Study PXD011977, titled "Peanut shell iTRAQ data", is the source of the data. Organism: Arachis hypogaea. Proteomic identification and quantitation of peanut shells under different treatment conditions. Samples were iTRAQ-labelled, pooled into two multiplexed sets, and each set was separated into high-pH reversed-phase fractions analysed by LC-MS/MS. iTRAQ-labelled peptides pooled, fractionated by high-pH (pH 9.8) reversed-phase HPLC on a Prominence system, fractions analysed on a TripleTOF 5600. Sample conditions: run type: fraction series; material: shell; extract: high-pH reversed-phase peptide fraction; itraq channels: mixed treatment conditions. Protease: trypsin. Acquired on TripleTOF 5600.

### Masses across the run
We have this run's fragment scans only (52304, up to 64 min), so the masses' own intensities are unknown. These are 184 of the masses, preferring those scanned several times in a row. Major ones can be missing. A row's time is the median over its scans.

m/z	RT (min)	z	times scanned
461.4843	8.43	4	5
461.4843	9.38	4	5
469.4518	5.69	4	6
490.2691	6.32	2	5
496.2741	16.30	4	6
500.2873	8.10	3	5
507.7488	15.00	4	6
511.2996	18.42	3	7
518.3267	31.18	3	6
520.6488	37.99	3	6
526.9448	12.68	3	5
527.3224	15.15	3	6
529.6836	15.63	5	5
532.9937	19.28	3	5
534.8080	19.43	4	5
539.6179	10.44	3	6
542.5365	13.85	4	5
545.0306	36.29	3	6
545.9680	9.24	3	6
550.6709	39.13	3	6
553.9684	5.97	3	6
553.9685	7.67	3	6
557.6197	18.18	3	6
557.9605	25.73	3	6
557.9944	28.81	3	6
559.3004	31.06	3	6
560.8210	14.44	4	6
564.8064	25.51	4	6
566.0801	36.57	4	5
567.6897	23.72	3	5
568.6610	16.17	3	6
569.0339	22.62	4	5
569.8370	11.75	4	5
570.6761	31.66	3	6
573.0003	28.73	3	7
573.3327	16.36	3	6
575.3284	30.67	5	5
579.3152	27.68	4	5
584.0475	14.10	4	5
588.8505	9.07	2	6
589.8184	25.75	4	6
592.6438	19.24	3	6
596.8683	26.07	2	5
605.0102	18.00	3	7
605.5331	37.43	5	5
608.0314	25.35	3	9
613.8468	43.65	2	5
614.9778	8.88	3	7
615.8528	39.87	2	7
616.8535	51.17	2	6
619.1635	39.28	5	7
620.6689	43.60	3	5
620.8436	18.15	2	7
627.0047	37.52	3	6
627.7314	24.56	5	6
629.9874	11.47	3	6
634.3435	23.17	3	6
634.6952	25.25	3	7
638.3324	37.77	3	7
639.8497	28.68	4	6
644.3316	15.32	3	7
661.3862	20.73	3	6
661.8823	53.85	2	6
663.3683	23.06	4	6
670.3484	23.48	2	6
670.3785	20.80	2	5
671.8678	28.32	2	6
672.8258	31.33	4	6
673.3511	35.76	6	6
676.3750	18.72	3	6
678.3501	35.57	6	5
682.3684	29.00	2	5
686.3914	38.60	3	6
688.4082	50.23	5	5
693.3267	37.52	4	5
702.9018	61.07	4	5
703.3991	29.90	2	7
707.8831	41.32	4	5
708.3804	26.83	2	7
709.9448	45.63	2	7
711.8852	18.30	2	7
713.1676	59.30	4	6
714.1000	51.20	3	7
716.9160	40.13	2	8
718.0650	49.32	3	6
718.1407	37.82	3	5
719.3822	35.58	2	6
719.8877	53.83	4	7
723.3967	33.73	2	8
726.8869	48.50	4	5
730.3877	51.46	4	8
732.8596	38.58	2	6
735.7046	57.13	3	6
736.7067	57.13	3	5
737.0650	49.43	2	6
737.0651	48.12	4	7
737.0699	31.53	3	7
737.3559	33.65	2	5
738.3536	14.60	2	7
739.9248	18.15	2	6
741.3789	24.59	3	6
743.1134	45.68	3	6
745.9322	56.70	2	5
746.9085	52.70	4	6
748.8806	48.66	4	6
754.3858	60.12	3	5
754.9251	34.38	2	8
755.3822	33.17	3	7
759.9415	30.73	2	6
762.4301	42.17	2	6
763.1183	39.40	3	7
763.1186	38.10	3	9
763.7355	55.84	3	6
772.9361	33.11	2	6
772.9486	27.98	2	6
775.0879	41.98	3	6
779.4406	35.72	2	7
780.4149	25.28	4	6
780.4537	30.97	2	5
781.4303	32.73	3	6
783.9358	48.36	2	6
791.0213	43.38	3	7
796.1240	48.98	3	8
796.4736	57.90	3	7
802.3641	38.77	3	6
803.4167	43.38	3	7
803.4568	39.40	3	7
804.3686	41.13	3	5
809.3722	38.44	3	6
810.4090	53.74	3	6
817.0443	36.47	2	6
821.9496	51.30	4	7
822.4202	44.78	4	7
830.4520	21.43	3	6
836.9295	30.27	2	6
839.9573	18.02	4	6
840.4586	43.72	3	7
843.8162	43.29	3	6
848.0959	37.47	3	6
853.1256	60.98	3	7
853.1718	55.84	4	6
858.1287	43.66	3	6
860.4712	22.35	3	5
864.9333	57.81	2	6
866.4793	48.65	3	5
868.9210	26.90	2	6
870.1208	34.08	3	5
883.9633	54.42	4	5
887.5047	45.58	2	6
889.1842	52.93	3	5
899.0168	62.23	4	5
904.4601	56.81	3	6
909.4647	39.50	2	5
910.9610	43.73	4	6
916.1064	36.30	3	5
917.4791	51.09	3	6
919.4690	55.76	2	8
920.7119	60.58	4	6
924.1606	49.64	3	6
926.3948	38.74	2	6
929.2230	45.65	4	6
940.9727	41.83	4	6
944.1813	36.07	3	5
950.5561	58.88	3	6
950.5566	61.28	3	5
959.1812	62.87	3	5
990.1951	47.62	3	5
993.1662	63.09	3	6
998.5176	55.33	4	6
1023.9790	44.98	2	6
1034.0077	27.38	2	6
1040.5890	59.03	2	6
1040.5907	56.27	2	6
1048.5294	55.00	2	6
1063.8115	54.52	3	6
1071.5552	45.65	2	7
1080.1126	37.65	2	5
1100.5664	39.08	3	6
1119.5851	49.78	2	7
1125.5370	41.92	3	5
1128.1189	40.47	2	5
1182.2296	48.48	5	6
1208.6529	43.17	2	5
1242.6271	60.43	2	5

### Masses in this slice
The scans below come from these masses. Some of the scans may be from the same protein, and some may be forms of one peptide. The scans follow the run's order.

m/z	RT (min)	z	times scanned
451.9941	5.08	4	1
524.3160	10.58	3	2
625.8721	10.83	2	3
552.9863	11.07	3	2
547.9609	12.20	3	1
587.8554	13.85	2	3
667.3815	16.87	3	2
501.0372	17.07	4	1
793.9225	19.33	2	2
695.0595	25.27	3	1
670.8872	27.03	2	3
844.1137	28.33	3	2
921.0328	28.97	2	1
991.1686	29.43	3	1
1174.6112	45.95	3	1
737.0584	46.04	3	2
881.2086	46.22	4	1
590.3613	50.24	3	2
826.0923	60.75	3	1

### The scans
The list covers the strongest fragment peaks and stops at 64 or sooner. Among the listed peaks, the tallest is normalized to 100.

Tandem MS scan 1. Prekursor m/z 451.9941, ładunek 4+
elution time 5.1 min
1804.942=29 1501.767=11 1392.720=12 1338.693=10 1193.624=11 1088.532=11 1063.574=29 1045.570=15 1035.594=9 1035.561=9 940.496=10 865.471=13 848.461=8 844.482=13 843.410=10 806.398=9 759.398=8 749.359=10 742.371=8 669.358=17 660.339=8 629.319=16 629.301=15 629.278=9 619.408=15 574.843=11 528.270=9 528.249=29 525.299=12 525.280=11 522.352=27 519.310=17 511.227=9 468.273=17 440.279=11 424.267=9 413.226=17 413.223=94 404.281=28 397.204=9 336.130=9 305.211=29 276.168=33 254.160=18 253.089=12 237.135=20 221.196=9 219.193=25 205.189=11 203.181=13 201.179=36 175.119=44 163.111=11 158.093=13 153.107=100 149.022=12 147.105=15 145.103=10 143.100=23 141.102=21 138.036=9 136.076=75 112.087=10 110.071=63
Top candidate: (itraq8)-YGSPRPTLTDHTR
Assignment confidence: confident, 99%
Peak labels: 136.076 (immonium Y); 110.071 (immonium H); 175.119 (y1); 276.168 (y2); 1063.574 (b7); 305.211 (intact tag); 528.249 (y4); 468.273 (b1); 669.358 (y12^2); 413.226 (y3); 1045.570 (b7-H2O); 629.301 (y5); 158.093 (y1-NH3); 865.471 (b5); 1392.720 (b10); 525.299 (b2); 1193.624 (y10); 440.279 (a1); 940.496 (y8); 112.087 (immonium R-NH3); 511.227 (y4-NH3); 848.461 (b5-NH3); 742.371 (y6); 660.339 (y12-H2O^2)

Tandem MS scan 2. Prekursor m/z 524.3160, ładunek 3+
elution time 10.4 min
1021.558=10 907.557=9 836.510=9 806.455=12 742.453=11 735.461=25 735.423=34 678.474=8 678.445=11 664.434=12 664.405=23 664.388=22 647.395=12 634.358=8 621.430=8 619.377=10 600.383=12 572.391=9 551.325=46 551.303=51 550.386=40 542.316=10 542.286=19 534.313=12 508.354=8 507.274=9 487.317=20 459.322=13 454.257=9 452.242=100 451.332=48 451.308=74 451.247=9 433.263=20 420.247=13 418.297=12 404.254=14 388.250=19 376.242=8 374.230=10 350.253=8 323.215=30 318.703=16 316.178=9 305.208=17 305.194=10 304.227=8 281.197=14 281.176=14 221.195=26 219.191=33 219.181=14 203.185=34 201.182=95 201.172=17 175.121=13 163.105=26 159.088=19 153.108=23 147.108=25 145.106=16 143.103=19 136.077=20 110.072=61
Top candidate: (itraq8)-M(ox)VIAASGAVK(itraq8)
Assignment confidence: confident, 99%
Peak labels: 452.242 (b1); 551.325 (b2); 550.386 (y2); 664.405 (b3); 487.317 (b2-CH4SO); 678.445 (y4); 374.230 (y5-H2O^2); 1021.558 (b8); 907.557 (y7); 836.510 (y6); 621.430 (y3)

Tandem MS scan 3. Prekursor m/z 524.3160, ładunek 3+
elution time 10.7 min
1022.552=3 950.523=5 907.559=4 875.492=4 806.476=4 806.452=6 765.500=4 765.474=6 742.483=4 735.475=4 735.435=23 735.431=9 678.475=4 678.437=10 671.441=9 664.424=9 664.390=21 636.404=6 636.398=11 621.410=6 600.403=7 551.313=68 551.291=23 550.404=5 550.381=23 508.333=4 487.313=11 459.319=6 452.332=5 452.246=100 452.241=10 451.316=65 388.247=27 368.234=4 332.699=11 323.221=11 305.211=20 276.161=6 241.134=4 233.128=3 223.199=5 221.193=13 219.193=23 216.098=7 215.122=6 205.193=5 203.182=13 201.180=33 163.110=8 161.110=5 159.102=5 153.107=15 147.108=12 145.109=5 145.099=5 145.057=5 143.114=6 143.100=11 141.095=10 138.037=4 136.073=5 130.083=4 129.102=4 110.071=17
The same precursor as scan 2 and at about the same time. The peaks in common include that scan's b1, b2, b3, y2, y4 and y7.
Top candidate: (itraq8)-M(ox)VIAASGAVK(itraq8)
Assignment confidence: confident, 99%
Peak labels: 452.246 (b1); 551.313 (b2); 451.316 (y1); 735.435 (b4); 550.381 (y2); 664.390 (b3); 305.211 (intact tag); 487.313 (b2-CH4SO); 678.437 (y4); 671.441 (b4-CH4SO); 600.403 (b3-CH4SO); 216.098 (ASG internal); 765.474 (y5); 636.404 (a3); 621.410 (y3); 950.523 (b7); 875.492 (b6-H2O); 806.476 (b5); 907.559 (y7)

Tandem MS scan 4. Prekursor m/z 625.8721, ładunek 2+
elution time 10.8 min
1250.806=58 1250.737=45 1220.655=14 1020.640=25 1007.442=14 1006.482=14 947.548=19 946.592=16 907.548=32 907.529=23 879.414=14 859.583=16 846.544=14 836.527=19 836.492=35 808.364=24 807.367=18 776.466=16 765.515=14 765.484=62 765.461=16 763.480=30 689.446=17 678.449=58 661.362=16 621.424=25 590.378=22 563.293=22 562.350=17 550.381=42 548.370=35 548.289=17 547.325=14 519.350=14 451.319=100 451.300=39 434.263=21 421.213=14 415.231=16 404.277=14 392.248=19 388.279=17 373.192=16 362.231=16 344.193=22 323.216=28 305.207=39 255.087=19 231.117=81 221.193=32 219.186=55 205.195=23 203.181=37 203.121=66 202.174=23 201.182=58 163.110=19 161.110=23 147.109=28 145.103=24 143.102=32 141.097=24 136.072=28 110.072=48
Compared with scan 2, the neutral mass is about 320.20 Da lighter. The peaks in common include scan 2's y2, y3, y4, y6 and y7.
Top candidate: MVIAASGAVK(itraq8)
Assignment confidence: confident, 99%
Peak labels: 451.319 (y1); 231.117 (b2); 203.121 (a2); 765.484 (y5); 678.449 (y4); 550.381 (y2); 907.548 (y7); 621.424 (y3); 1020.640 (y8); 836.527 (y6); 415.231 (b4)

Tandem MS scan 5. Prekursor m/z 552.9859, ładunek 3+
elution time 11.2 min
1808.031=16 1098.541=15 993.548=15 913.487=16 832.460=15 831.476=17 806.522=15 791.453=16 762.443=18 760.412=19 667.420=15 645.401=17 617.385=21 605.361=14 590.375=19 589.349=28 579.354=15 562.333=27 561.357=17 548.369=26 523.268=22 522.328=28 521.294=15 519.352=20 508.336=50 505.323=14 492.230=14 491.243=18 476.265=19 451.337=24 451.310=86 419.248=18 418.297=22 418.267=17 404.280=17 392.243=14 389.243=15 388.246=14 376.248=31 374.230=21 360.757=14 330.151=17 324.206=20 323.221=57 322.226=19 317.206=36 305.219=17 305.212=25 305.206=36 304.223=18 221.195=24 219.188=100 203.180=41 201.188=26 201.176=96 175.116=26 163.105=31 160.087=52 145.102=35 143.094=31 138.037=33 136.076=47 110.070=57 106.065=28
Top candidate: (itraq8)-GGGLGGGAGGGFGK(itraq8)
Assignment confidence: leaning, 75%
Peak labels: 451.310 (y1); 508.336 (y2); 305.206 (intact tag); 589.349 (b4); 476.265 (b3); 760.412 (b7); 419.248 (b2); 561.357 (a4)

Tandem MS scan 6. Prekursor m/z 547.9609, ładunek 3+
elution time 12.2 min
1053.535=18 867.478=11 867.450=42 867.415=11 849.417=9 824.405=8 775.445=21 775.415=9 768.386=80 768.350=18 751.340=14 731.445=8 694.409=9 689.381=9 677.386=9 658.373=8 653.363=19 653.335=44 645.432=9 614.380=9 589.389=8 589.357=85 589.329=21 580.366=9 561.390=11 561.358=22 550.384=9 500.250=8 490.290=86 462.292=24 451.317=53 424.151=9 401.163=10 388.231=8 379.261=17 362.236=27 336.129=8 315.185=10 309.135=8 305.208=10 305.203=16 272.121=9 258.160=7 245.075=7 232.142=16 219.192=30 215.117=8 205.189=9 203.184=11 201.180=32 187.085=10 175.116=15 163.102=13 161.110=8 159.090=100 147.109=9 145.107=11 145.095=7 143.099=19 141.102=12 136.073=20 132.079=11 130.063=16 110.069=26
Top candidate: (itraq8)-GQVWVN(deam)GNHIGR
Assignment confidence: fairly confident, 90%
Lower-ranked matches: (itraq8)-GQVWVNGN(deam)HIGR, doubtful, 5%
Peak labels for the leading candidate: 159.090 (immonium W); 490.290 (b2); 589.357 (b3); 768.386 (y7); 653.335 (y6); 867.450 (y8); 362.236 (b1); 110.069 (immonium H); 462.292 (a2); 561.358 (a3); 775.445 (b4); 1053.535 (y9); 232.142 (y2); 175.116 (y1); 751.340 (y7-NH3); 215.117 (y2-NH3); 309.135 (GNH internal); 500.250 (VWVN(deam) internal)

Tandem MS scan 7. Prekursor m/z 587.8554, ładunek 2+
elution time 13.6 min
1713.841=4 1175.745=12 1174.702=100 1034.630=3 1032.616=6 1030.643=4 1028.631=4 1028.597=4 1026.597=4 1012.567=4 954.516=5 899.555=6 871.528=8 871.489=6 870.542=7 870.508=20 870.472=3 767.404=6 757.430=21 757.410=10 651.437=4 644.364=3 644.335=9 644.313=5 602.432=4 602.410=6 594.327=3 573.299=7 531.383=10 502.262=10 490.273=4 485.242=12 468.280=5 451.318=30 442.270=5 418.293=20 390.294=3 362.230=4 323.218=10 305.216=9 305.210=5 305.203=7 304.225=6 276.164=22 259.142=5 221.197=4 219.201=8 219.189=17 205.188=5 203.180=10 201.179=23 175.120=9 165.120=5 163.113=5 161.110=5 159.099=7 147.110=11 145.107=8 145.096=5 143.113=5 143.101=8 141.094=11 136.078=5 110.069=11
Top candidate: (itraq8)-ILAAPETR
Assignment confidence: confident, 99%
Peak labels: 1174.702 (precursor); 276.164 (y2); 757.430 (y7); 418.293 (b1); 485.242 (y4-NH3); 502.262 (y4); 531.383 (b2); 644.335 (y6); 175.120 (y1); 573.299 (y5); 602.410 (b3); 899.555 (b6); 305.210 (intact tag); 259.142 (y2-NH3); 390.294 (a1)

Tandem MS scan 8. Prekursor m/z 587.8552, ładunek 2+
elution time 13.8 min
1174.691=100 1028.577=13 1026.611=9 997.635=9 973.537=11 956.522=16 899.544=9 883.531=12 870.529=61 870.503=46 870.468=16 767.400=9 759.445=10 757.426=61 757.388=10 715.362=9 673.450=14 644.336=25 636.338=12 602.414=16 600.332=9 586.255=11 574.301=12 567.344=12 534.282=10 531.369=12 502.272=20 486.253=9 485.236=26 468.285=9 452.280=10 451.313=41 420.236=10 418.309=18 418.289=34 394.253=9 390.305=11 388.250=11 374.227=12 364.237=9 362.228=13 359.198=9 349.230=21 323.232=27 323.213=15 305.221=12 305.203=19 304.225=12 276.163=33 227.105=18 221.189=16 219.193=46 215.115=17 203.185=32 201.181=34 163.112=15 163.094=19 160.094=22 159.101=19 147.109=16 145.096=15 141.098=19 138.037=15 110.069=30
Same precursor as scan 7 and at about the same time. Recurring here: scan 7's b1, b2, b3, b6, y2, y4, y6 and y7.
Top candidate: (itraq8)-ILAAPETR
Assignment confidence: confident, 98%
Peak labels: 757.426 (y7); 418.289 (b1); 276.163 (y2); 485.236 (y4-NH3); 644.336 (y6); 502.272 (y4); 602.414 (b3); 673.450 (b4); 531.369 (b2); 390.305 (a1); 899.544 (b6)

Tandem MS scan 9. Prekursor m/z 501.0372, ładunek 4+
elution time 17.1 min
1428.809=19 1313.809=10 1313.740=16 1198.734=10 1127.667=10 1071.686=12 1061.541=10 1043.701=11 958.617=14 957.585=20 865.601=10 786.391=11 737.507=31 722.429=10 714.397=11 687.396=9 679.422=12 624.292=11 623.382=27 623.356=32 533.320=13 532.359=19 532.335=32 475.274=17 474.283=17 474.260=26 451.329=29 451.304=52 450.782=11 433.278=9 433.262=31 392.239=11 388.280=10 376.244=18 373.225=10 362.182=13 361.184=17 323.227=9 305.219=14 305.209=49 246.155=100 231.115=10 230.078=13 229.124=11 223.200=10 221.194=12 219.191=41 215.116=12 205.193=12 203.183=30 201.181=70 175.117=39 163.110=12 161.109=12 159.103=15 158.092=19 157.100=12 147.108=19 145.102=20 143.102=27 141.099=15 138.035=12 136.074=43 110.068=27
Top candidate: (itraq8)-K(itraq8)YGLGADNVLDAR at M+1
Assignment confidence: confident, 98%
Peak labels: 246.155 (y2); 305.209 (intact tag); 136.074 (immonium Y); 175.117 (y1); 737.507 (b1); 474.260 (y4); 957.585 (b3); 158.092 (y1-NH3); 361.184 (y3); 1313.740 (b7); 714.397 (b8^2); 229.124 (y4-NH3^2); 450.782 (b2^2); 1198.734 (b6)

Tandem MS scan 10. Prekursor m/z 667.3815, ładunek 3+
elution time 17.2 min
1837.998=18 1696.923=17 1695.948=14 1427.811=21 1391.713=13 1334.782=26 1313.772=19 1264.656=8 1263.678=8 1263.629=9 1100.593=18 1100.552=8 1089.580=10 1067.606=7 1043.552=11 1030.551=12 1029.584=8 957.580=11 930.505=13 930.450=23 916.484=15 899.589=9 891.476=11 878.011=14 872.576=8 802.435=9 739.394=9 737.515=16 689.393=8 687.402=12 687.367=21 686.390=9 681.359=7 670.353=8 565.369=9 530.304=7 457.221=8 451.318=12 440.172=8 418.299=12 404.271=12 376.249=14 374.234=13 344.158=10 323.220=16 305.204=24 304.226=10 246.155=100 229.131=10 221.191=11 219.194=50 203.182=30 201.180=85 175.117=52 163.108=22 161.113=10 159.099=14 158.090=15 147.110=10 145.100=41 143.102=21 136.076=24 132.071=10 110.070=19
Top candidate: (itraq8)-K(itraq8)YGLGADNVLDAR
Assignment confidence: confident, 99%
Peak labels: 246.155 (y2); 175.117 (y1); 136.076 (immonium Y); 930.450 (y9); 687.367 (y6); 1427.811 (b8); 1313.772 (b7); 737.515 (b1); 158.090 (y1-NH3); 878.011 (b11^2); 1043.552 (y10); 957.580 (b3); 229.131 (y2-NH3); 344.158 (y3-NH3); 1263.629 (y12); 457.221 (y9-NH3^2); 872.576 (a2); 670.353 (y6-NH3); 1100.552 (y11)

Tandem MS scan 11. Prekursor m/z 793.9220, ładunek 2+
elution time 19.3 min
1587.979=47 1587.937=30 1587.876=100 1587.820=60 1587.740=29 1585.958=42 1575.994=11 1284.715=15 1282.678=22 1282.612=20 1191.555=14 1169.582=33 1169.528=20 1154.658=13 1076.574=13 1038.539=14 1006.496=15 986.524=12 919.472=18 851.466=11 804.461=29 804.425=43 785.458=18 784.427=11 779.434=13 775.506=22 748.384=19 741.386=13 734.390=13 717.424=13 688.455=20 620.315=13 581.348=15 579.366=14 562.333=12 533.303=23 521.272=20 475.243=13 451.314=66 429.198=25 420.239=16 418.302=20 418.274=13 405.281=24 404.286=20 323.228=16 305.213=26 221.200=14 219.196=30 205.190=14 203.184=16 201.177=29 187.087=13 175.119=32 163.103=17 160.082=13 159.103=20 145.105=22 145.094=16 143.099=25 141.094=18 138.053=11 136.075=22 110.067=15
Top candidate: not identified

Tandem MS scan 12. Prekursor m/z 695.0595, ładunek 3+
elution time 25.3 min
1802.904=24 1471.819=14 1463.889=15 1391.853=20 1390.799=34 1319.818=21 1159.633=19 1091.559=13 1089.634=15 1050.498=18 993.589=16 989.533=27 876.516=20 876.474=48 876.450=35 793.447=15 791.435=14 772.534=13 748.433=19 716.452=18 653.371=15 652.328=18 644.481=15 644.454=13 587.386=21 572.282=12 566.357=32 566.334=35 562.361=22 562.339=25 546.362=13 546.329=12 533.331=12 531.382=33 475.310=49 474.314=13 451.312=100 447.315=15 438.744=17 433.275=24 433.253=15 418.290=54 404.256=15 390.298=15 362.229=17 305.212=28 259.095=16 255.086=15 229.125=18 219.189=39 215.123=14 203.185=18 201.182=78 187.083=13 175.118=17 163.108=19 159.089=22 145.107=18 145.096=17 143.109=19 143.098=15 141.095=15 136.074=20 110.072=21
Top candidate: (itraq8)-GISGQELTSLNLDK(itraq8)
Assignment confidence: confident, 99%
Peak labels: 451.312 (y1); 475.310 (b2); 876.474 (b6); 566.334 (y2); 989.533 (b7); 562.361 (b3); 1159.633 (b9-H2O); 362.229 (b1); 993.589 (y6); 793.447 (y4); 447.315 (a2)

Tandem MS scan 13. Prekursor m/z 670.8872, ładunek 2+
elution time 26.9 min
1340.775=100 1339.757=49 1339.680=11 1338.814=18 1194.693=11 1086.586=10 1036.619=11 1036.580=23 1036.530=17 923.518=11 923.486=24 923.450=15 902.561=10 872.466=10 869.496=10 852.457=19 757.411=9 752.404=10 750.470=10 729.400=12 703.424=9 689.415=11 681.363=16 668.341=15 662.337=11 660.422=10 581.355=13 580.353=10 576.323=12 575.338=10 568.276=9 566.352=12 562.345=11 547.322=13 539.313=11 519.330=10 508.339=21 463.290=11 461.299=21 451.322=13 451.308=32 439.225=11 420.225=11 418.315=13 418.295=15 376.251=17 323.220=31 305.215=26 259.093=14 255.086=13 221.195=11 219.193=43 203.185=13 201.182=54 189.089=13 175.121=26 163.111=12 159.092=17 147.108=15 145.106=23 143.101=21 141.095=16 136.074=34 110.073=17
Top candidate: (itraq8)-ILEIEYTR
Assignment confidence: fairly confident, 90%
Peak labels: 1340.775 (precursor); 136.074 (immonium Y); 175.121 (y1); 305.215 (intact tag); 923.486 (y7); 681.363 (y5); 418.295 (b1); 439.225 (y3); 660.422 (b3); 902.561 (b5); 568.276 (y4)

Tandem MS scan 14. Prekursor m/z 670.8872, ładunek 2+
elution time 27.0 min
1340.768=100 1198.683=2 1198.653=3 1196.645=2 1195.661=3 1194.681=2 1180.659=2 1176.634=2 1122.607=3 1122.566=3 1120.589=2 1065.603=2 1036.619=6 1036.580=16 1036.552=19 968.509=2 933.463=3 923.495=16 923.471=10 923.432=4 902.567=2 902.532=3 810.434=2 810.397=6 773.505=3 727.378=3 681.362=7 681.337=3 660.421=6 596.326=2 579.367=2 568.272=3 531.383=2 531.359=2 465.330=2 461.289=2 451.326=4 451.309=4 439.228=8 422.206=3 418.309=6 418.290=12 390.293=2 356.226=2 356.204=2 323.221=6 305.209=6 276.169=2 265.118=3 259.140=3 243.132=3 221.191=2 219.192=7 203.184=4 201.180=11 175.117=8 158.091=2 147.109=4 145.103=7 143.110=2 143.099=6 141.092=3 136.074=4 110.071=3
The same precursor as scan 13 and at about the same time. The peaks in common include that scan's b1, b3, b5, y1, y3, y4, y5 and y7.
Top candidate: (itraq8)-ILEIEYTR
Assignment confidence: confident, 99%
Peak labels: 1340.768 (precursor); 923.495 (y7); 418.290 (b1); 439.228 (y3); 175.117 (y1); 681.362 (y5); 810.397 (y6); 660.421 (b3); 136.074 (immonium Y); 259.140 (y2-NH3); 773.505 (b4); 568.272 (y4); 422.206 (y3-NH3); 531.383 (b2); 902.567 (b5); 158.091 (y1-NH3); 276.169 (y2); 1065.603 (b6)

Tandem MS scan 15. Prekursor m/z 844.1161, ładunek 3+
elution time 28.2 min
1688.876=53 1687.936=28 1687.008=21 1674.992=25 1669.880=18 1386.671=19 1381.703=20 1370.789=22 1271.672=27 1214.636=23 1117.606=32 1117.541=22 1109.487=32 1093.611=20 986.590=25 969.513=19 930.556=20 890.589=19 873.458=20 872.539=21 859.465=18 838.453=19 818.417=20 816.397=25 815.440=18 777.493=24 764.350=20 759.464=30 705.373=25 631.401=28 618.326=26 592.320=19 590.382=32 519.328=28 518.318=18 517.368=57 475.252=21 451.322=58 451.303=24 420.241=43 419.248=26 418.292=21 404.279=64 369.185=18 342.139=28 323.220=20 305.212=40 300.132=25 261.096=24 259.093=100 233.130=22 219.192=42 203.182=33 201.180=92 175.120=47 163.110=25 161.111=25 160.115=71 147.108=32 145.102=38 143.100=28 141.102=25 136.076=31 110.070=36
Top candidate: (itraq8)-VLPSGDISADGPPTTLSGTGIDR
Assignment confidence: fairly confident, 90%
Peak labels: 404.279 (b1); 517.368 (b2); 175.120 (y1); 305.212 (intact tag); 1117.606 (y11); 1271.672 (y13); 618.326 (y6); 986.590 (b7); 1214.636 (y12); 1386.671 (y14); 838.453 (precursor-NH3^3)

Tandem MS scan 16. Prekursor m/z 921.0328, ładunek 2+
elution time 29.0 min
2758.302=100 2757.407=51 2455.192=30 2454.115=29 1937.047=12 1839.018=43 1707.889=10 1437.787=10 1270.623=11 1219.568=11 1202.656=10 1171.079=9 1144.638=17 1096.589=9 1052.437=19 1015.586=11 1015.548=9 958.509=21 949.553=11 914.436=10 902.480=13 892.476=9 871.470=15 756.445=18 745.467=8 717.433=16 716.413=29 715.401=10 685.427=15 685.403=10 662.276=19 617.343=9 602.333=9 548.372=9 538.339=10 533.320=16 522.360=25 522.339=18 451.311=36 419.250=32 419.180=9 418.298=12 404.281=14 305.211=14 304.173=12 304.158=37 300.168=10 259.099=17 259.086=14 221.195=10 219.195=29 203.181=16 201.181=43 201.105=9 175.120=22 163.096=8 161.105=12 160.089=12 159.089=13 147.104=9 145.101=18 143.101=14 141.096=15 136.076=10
Top candidate: (itraq8)-VVEIFGPEASGK(itraq8)
Assignment confidence: fairly confident, 90%
Peak labels: 451.311 (y1); 404.281 (b1); 305.211 (intact tag); 949.553 (b6); 1437.787 (y11); 1096.589 (y8); 745.467 (b4)

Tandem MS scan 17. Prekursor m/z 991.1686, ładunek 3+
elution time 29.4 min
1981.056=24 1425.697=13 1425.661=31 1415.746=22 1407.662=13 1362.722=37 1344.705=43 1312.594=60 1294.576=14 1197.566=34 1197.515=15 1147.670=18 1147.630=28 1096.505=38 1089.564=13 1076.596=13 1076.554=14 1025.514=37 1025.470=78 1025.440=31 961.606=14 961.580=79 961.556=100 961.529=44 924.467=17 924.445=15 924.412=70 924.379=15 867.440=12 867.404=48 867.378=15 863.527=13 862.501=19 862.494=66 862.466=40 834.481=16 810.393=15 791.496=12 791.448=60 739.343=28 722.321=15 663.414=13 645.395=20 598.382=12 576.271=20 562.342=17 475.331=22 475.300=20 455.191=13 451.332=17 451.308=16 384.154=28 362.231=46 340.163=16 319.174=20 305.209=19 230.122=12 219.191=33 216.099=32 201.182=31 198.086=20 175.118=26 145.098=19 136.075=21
Top candidate: (itraq8)-GISTQAVN(deam)ANTAILDTATGGAYQESGR
Assignment confidence: confident, 99%
Peak labels: 961.556 (b7); 1025.470 (y10); 924.412 (y9); 862.494 (b6); 791.448 (b5); 1312.594 (y13); 867.404 (y8); 362.231 (b1); 1344.705 (b11-H2O); 1096.505 (y11); 1362.722 (b11); 1197.566 (y12); 216.099 (y4-NH3^2); 1425.661 (y14); 739.343 (y6); 1147.630 (b9); 175.118 (y1); 1415.746 (b12-H2O); 136.075 (immonium Y); 645.395 (b4-H2O); 319.174 (y3); 576.271 (y5); 562.342 (b3); 722.321 (y6-NH3); 1294.576 (y13-H2O); 1407.662 (y14-H2O); 1076.596 (b8)

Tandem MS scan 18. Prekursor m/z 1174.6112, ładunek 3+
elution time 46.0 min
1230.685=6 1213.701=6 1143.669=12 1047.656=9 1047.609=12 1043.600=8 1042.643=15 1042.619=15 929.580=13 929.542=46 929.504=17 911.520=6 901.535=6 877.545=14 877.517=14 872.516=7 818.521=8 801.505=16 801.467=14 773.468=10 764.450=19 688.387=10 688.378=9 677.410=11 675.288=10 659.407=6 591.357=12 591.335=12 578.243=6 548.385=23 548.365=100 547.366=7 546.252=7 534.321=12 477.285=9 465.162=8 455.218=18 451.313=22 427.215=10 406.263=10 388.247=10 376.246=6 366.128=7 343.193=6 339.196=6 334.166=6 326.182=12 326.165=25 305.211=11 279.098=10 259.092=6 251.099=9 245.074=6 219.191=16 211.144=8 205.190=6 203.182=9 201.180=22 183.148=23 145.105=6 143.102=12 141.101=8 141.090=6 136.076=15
Top candidate: (itraq8)-TAGGPLQITSYDYDAPIDEYGLLSEPK(itraq8)
Assignment confidence: confident, 99%
Peak labels: 548.365 (y2); 929.542 (b7); 183.148 (PL-CO internal); 451.313 (y1); 764.450 (y4); 1042.619 (b8); 136.076 (immonium Y); 801.467 (b6); 877.517 (y5); 534.321 (b3); 1143.669 (b9); 591.335 (b4); 305.211 (intact tag); 677.410 (y3); 279.098 (YD internal); 406.263 (b1); 688.387 (b5); 427.215 (LSEP internal); 1047.656 (y7); 211.144 (PL internal); 465.162 (DYDA internal); 366.128 (SYD internal); 659.407 (y3-H2O); 1230.685 (b10); 901.535 (a7); 245.074 (DE internal); 911.520 (b7-H2O)

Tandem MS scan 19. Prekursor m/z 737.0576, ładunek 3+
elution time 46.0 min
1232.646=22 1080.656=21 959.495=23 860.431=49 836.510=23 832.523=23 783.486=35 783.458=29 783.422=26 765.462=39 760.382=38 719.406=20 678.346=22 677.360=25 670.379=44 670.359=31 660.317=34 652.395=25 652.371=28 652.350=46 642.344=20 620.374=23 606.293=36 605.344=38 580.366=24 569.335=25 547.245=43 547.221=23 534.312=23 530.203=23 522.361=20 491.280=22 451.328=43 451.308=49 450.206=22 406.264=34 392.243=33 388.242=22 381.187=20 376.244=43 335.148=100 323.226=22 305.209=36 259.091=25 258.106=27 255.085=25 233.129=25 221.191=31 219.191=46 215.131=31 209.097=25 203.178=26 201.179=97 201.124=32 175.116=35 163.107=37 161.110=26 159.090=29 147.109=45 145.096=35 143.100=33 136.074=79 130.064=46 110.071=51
Top candidate: (itraq8)-TYTLPPWSVSILPDC(cam)R
Assignment confidence: confident, 99%
Peak labels: 335.148 (y2); 136.074 (immonium Y); 860.431 (y7); 670.379 (b3); 175.116 (y1); 660.317 (y5); 406.264 (b1); 670.359 (PWSVSI internal); 159.090 (immonium W); 783.458 (b4); 652.371 (b3-H2O); 959.495 (y8); 547.221 (y4); 530.203 (y4-NH3); 1232.646 (b8-H2O)

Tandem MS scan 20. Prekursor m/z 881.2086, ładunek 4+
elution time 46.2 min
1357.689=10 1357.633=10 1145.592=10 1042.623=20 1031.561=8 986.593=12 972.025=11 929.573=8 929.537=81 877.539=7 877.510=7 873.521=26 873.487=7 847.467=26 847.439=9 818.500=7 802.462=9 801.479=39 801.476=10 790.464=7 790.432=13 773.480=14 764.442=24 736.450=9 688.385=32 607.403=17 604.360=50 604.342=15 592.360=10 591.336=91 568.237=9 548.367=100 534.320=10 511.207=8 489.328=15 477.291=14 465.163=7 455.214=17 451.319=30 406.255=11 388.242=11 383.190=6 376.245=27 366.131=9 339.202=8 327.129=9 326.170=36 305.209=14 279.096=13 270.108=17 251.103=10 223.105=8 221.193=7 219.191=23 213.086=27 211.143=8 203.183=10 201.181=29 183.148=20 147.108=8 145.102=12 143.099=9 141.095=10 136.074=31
The same neutral mass as scan 18, in a different charge state and at about the same time. Shared peaks include scan 18's b4, b5, b6, b7, b8, y1, y2 and y4.
Top candidate: (itraq8)-TAGGPLQITSYDYDAPIDEYGLLSEPK(itraq8)
Assignment confidence: fairly confident, 90%
Peak labels: 548.367 (y2); 591.336 (b4); 929.537 (b7); 326.170 (PID internal); 688.385 (b5); 136.074 (immonium Y); 451.319 (y1); 764.442 (y4); 1042.623 (b8); 455.214 (PIDE internal); 773.480 (a6); 305.209 (intact tag); 477.291 (b2); 406.255 (b1); 534.320 (b3); 801.476 (b6); 366.131 (SYD internal); 339.202 (PLQ internal); 877.539 (y5); 465.163 (DYDA internal)

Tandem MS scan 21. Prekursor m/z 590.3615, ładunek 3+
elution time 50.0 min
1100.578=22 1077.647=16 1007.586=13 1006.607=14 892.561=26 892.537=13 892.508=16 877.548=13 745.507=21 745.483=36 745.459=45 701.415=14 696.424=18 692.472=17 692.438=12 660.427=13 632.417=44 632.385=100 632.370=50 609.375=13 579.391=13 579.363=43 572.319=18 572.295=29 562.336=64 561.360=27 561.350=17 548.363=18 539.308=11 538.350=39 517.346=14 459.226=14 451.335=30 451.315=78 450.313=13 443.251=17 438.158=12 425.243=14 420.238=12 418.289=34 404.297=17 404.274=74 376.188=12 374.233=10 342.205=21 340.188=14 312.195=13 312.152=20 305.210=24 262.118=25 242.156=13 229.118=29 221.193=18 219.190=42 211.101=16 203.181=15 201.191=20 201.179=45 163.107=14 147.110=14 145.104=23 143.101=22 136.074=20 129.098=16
Top candidate: (itraq8)-VIDLFNALQK(itraq8)
Assignment confidence: confident, 99%
Peak labels: 632.385 (b3); 451.315 (y1); 404.274 (b1); 745.483 (b4); 305.210 (intact tag); 342.205 (IDL internal); 692.472 (y3); 1006.607 (b6); 892.537 (b5); 1007.586 (y6-NH3); 877.548 (y5); 376.188 (DLF internal)

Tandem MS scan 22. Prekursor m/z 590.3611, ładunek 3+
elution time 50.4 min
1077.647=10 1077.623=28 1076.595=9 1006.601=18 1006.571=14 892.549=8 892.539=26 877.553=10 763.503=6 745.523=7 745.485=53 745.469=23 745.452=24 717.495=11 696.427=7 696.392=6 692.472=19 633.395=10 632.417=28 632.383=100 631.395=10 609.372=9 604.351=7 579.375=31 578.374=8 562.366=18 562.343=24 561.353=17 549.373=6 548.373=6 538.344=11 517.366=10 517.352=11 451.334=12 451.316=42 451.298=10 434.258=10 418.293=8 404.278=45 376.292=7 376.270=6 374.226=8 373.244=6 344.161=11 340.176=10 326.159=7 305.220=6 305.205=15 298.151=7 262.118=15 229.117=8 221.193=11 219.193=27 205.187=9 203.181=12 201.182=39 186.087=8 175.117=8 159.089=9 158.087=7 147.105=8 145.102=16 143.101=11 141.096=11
The same precursor as scan 21 and at about the same time. The peaks in common include scan 21's b1, b3, b4, b5, b6, y1, y3 and y5.
Top candidate: (itraq8)-VIDLFNALQK(itraq8)
Assignment confidence: confident, 99%
Peak labels: 632.383 (b3); 745.485 (y4-H2O); 404.278 (b1); 451.316 (y1); 579.375 (y2); 1077.623 (b7); 562.343 (y2-NH3); 745.469 (b4); 692.472 (y3); 1006.601 (b6); 517.366 (b2); 877.553 (y5); 892.549 (b5); 376.292 (a1); 763.503 (y4)

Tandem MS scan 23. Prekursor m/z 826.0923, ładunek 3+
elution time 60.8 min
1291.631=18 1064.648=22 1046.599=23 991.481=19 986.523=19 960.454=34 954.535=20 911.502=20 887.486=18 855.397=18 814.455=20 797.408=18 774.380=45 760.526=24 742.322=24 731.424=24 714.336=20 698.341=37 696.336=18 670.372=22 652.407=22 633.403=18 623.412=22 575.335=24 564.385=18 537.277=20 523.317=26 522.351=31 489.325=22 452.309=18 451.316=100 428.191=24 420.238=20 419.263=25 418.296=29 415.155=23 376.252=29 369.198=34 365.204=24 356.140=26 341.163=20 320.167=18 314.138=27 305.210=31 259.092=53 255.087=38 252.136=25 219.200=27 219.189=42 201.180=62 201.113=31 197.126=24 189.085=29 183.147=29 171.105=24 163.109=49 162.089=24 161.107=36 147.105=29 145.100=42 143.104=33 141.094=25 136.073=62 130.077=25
Top candidate: none found

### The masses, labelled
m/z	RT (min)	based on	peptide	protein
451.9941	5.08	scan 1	(itraq8)-YGSPRPTLTDHTR	mitochondrial processing peptidase (A0A445CG04)
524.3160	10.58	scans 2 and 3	(itraq8)-M(ox)VIAASGAVK(itraq8)	mitochondrial processing peptidase (A0A445CG04)
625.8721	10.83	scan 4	MVIAASGAVK(itraq8)	mitochondrial processing peptidase (A0A445CG04)
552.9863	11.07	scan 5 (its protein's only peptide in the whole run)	(itraq8)-GGGLGGGAGGGFGK(itraq8) (uncertain)	Glycine-rich cell wall structural protein (A0A6B9V9T2), if the peptide is right (rests on one peptide)
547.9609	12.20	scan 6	(itraq8)-GQVWVN(deam)GNHIGR (site uncertain)	Beta-galactosidase (A0A445AAT1)
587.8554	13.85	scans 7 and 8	(itraq8)-ILAAPETR	mitochondrial processing peptidase (A0A445CG04)
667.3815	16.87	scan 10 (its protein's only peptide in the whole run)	(itraq8)-K(itraq8)YGLGADNVLDAR	FAD-binding PCMH-type domain-containing protein (A0A444ZT41) (rests on one peptide)
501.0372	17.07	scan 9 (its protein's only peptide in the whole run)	(itraq8)-K(itraq8)YGLGADNVLDAR at M+1	FAD-binding PCMH-type domain-containing protein (A0A444ZT41) (rests on one peptide)
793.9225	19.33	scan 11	not assigned	-
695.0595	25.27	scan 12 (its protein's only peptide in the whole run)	(itraq8)-GISGQELTSLNLDK(itraq8)	Protein AAR2 homolog (A0A444YCQ2) (rests on one peptide)
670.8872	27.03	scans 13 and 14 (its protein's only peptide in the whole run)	(itraq8)-ILEIEYTR	Ribosome biogenesis protein WDR12 homolog (A0A444X8H7) (rests on one peptide)
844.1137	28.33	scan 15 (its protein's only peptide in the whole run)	(itraq8)-VLPSGDISADGPPTTLSGTGIDR	Uncharacterized protein (A0A445A9G0) (rests on one peptide)
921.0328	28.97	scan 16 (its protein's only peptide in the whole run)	(itraq8)-VVEIFGPEASGK(itraq8)	RecA family profile 2 domain-containing protein (A0A445A1U5) (rests on one peptide)
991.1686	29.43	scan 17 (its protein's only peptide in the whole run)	(itraq8)-GISTQAVN(deam)ANTAILDTATGGAYQESGR	Alpha-galactosidase (A0A444X0K5) (rests on one peptide)
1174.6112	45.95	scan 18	(itraq8)-TAGGPLQITSYDYDAPIDEYGLLSEPK(itraq8)	Beta-galactosidase (A0A445AAT1)
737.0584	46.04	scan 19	(itraq8)-TYTLPPWSVSILPDC(cam)R	Beta-galactosidase (A0A445AAT1)
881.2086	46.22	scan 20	(itraq8)-TAGGPLQITSYDYDAPIDEYGLLSEPK(itraq8)	Beta-galactosidase (A0A445AAT1)
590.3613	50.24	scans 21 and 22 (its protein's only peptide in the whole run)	(itraq8)-VIDLFNALQK(itraq8)	SGNH hydrolase-type esterase domain-containing protein (A0A444X297) (rests on one peptide)
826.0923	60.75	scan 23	not assigned	-

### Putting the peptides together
- Scans 1, 2, 3, 4, 7 and 8: 3 peptides of mitochondrial processing peptidase (Ahy_A07g036377, A0A445CG04). These scans cover residues 77-97 and 278-287 of its 530 residues.
- Scans 6, 18, 19 and 20: 3 peptides of Beta-galactosidase (Ahy_B03g068786, A0A445AAT1). These scans cover residues 410-436, 515-530 and 782-793 of its 993 residues.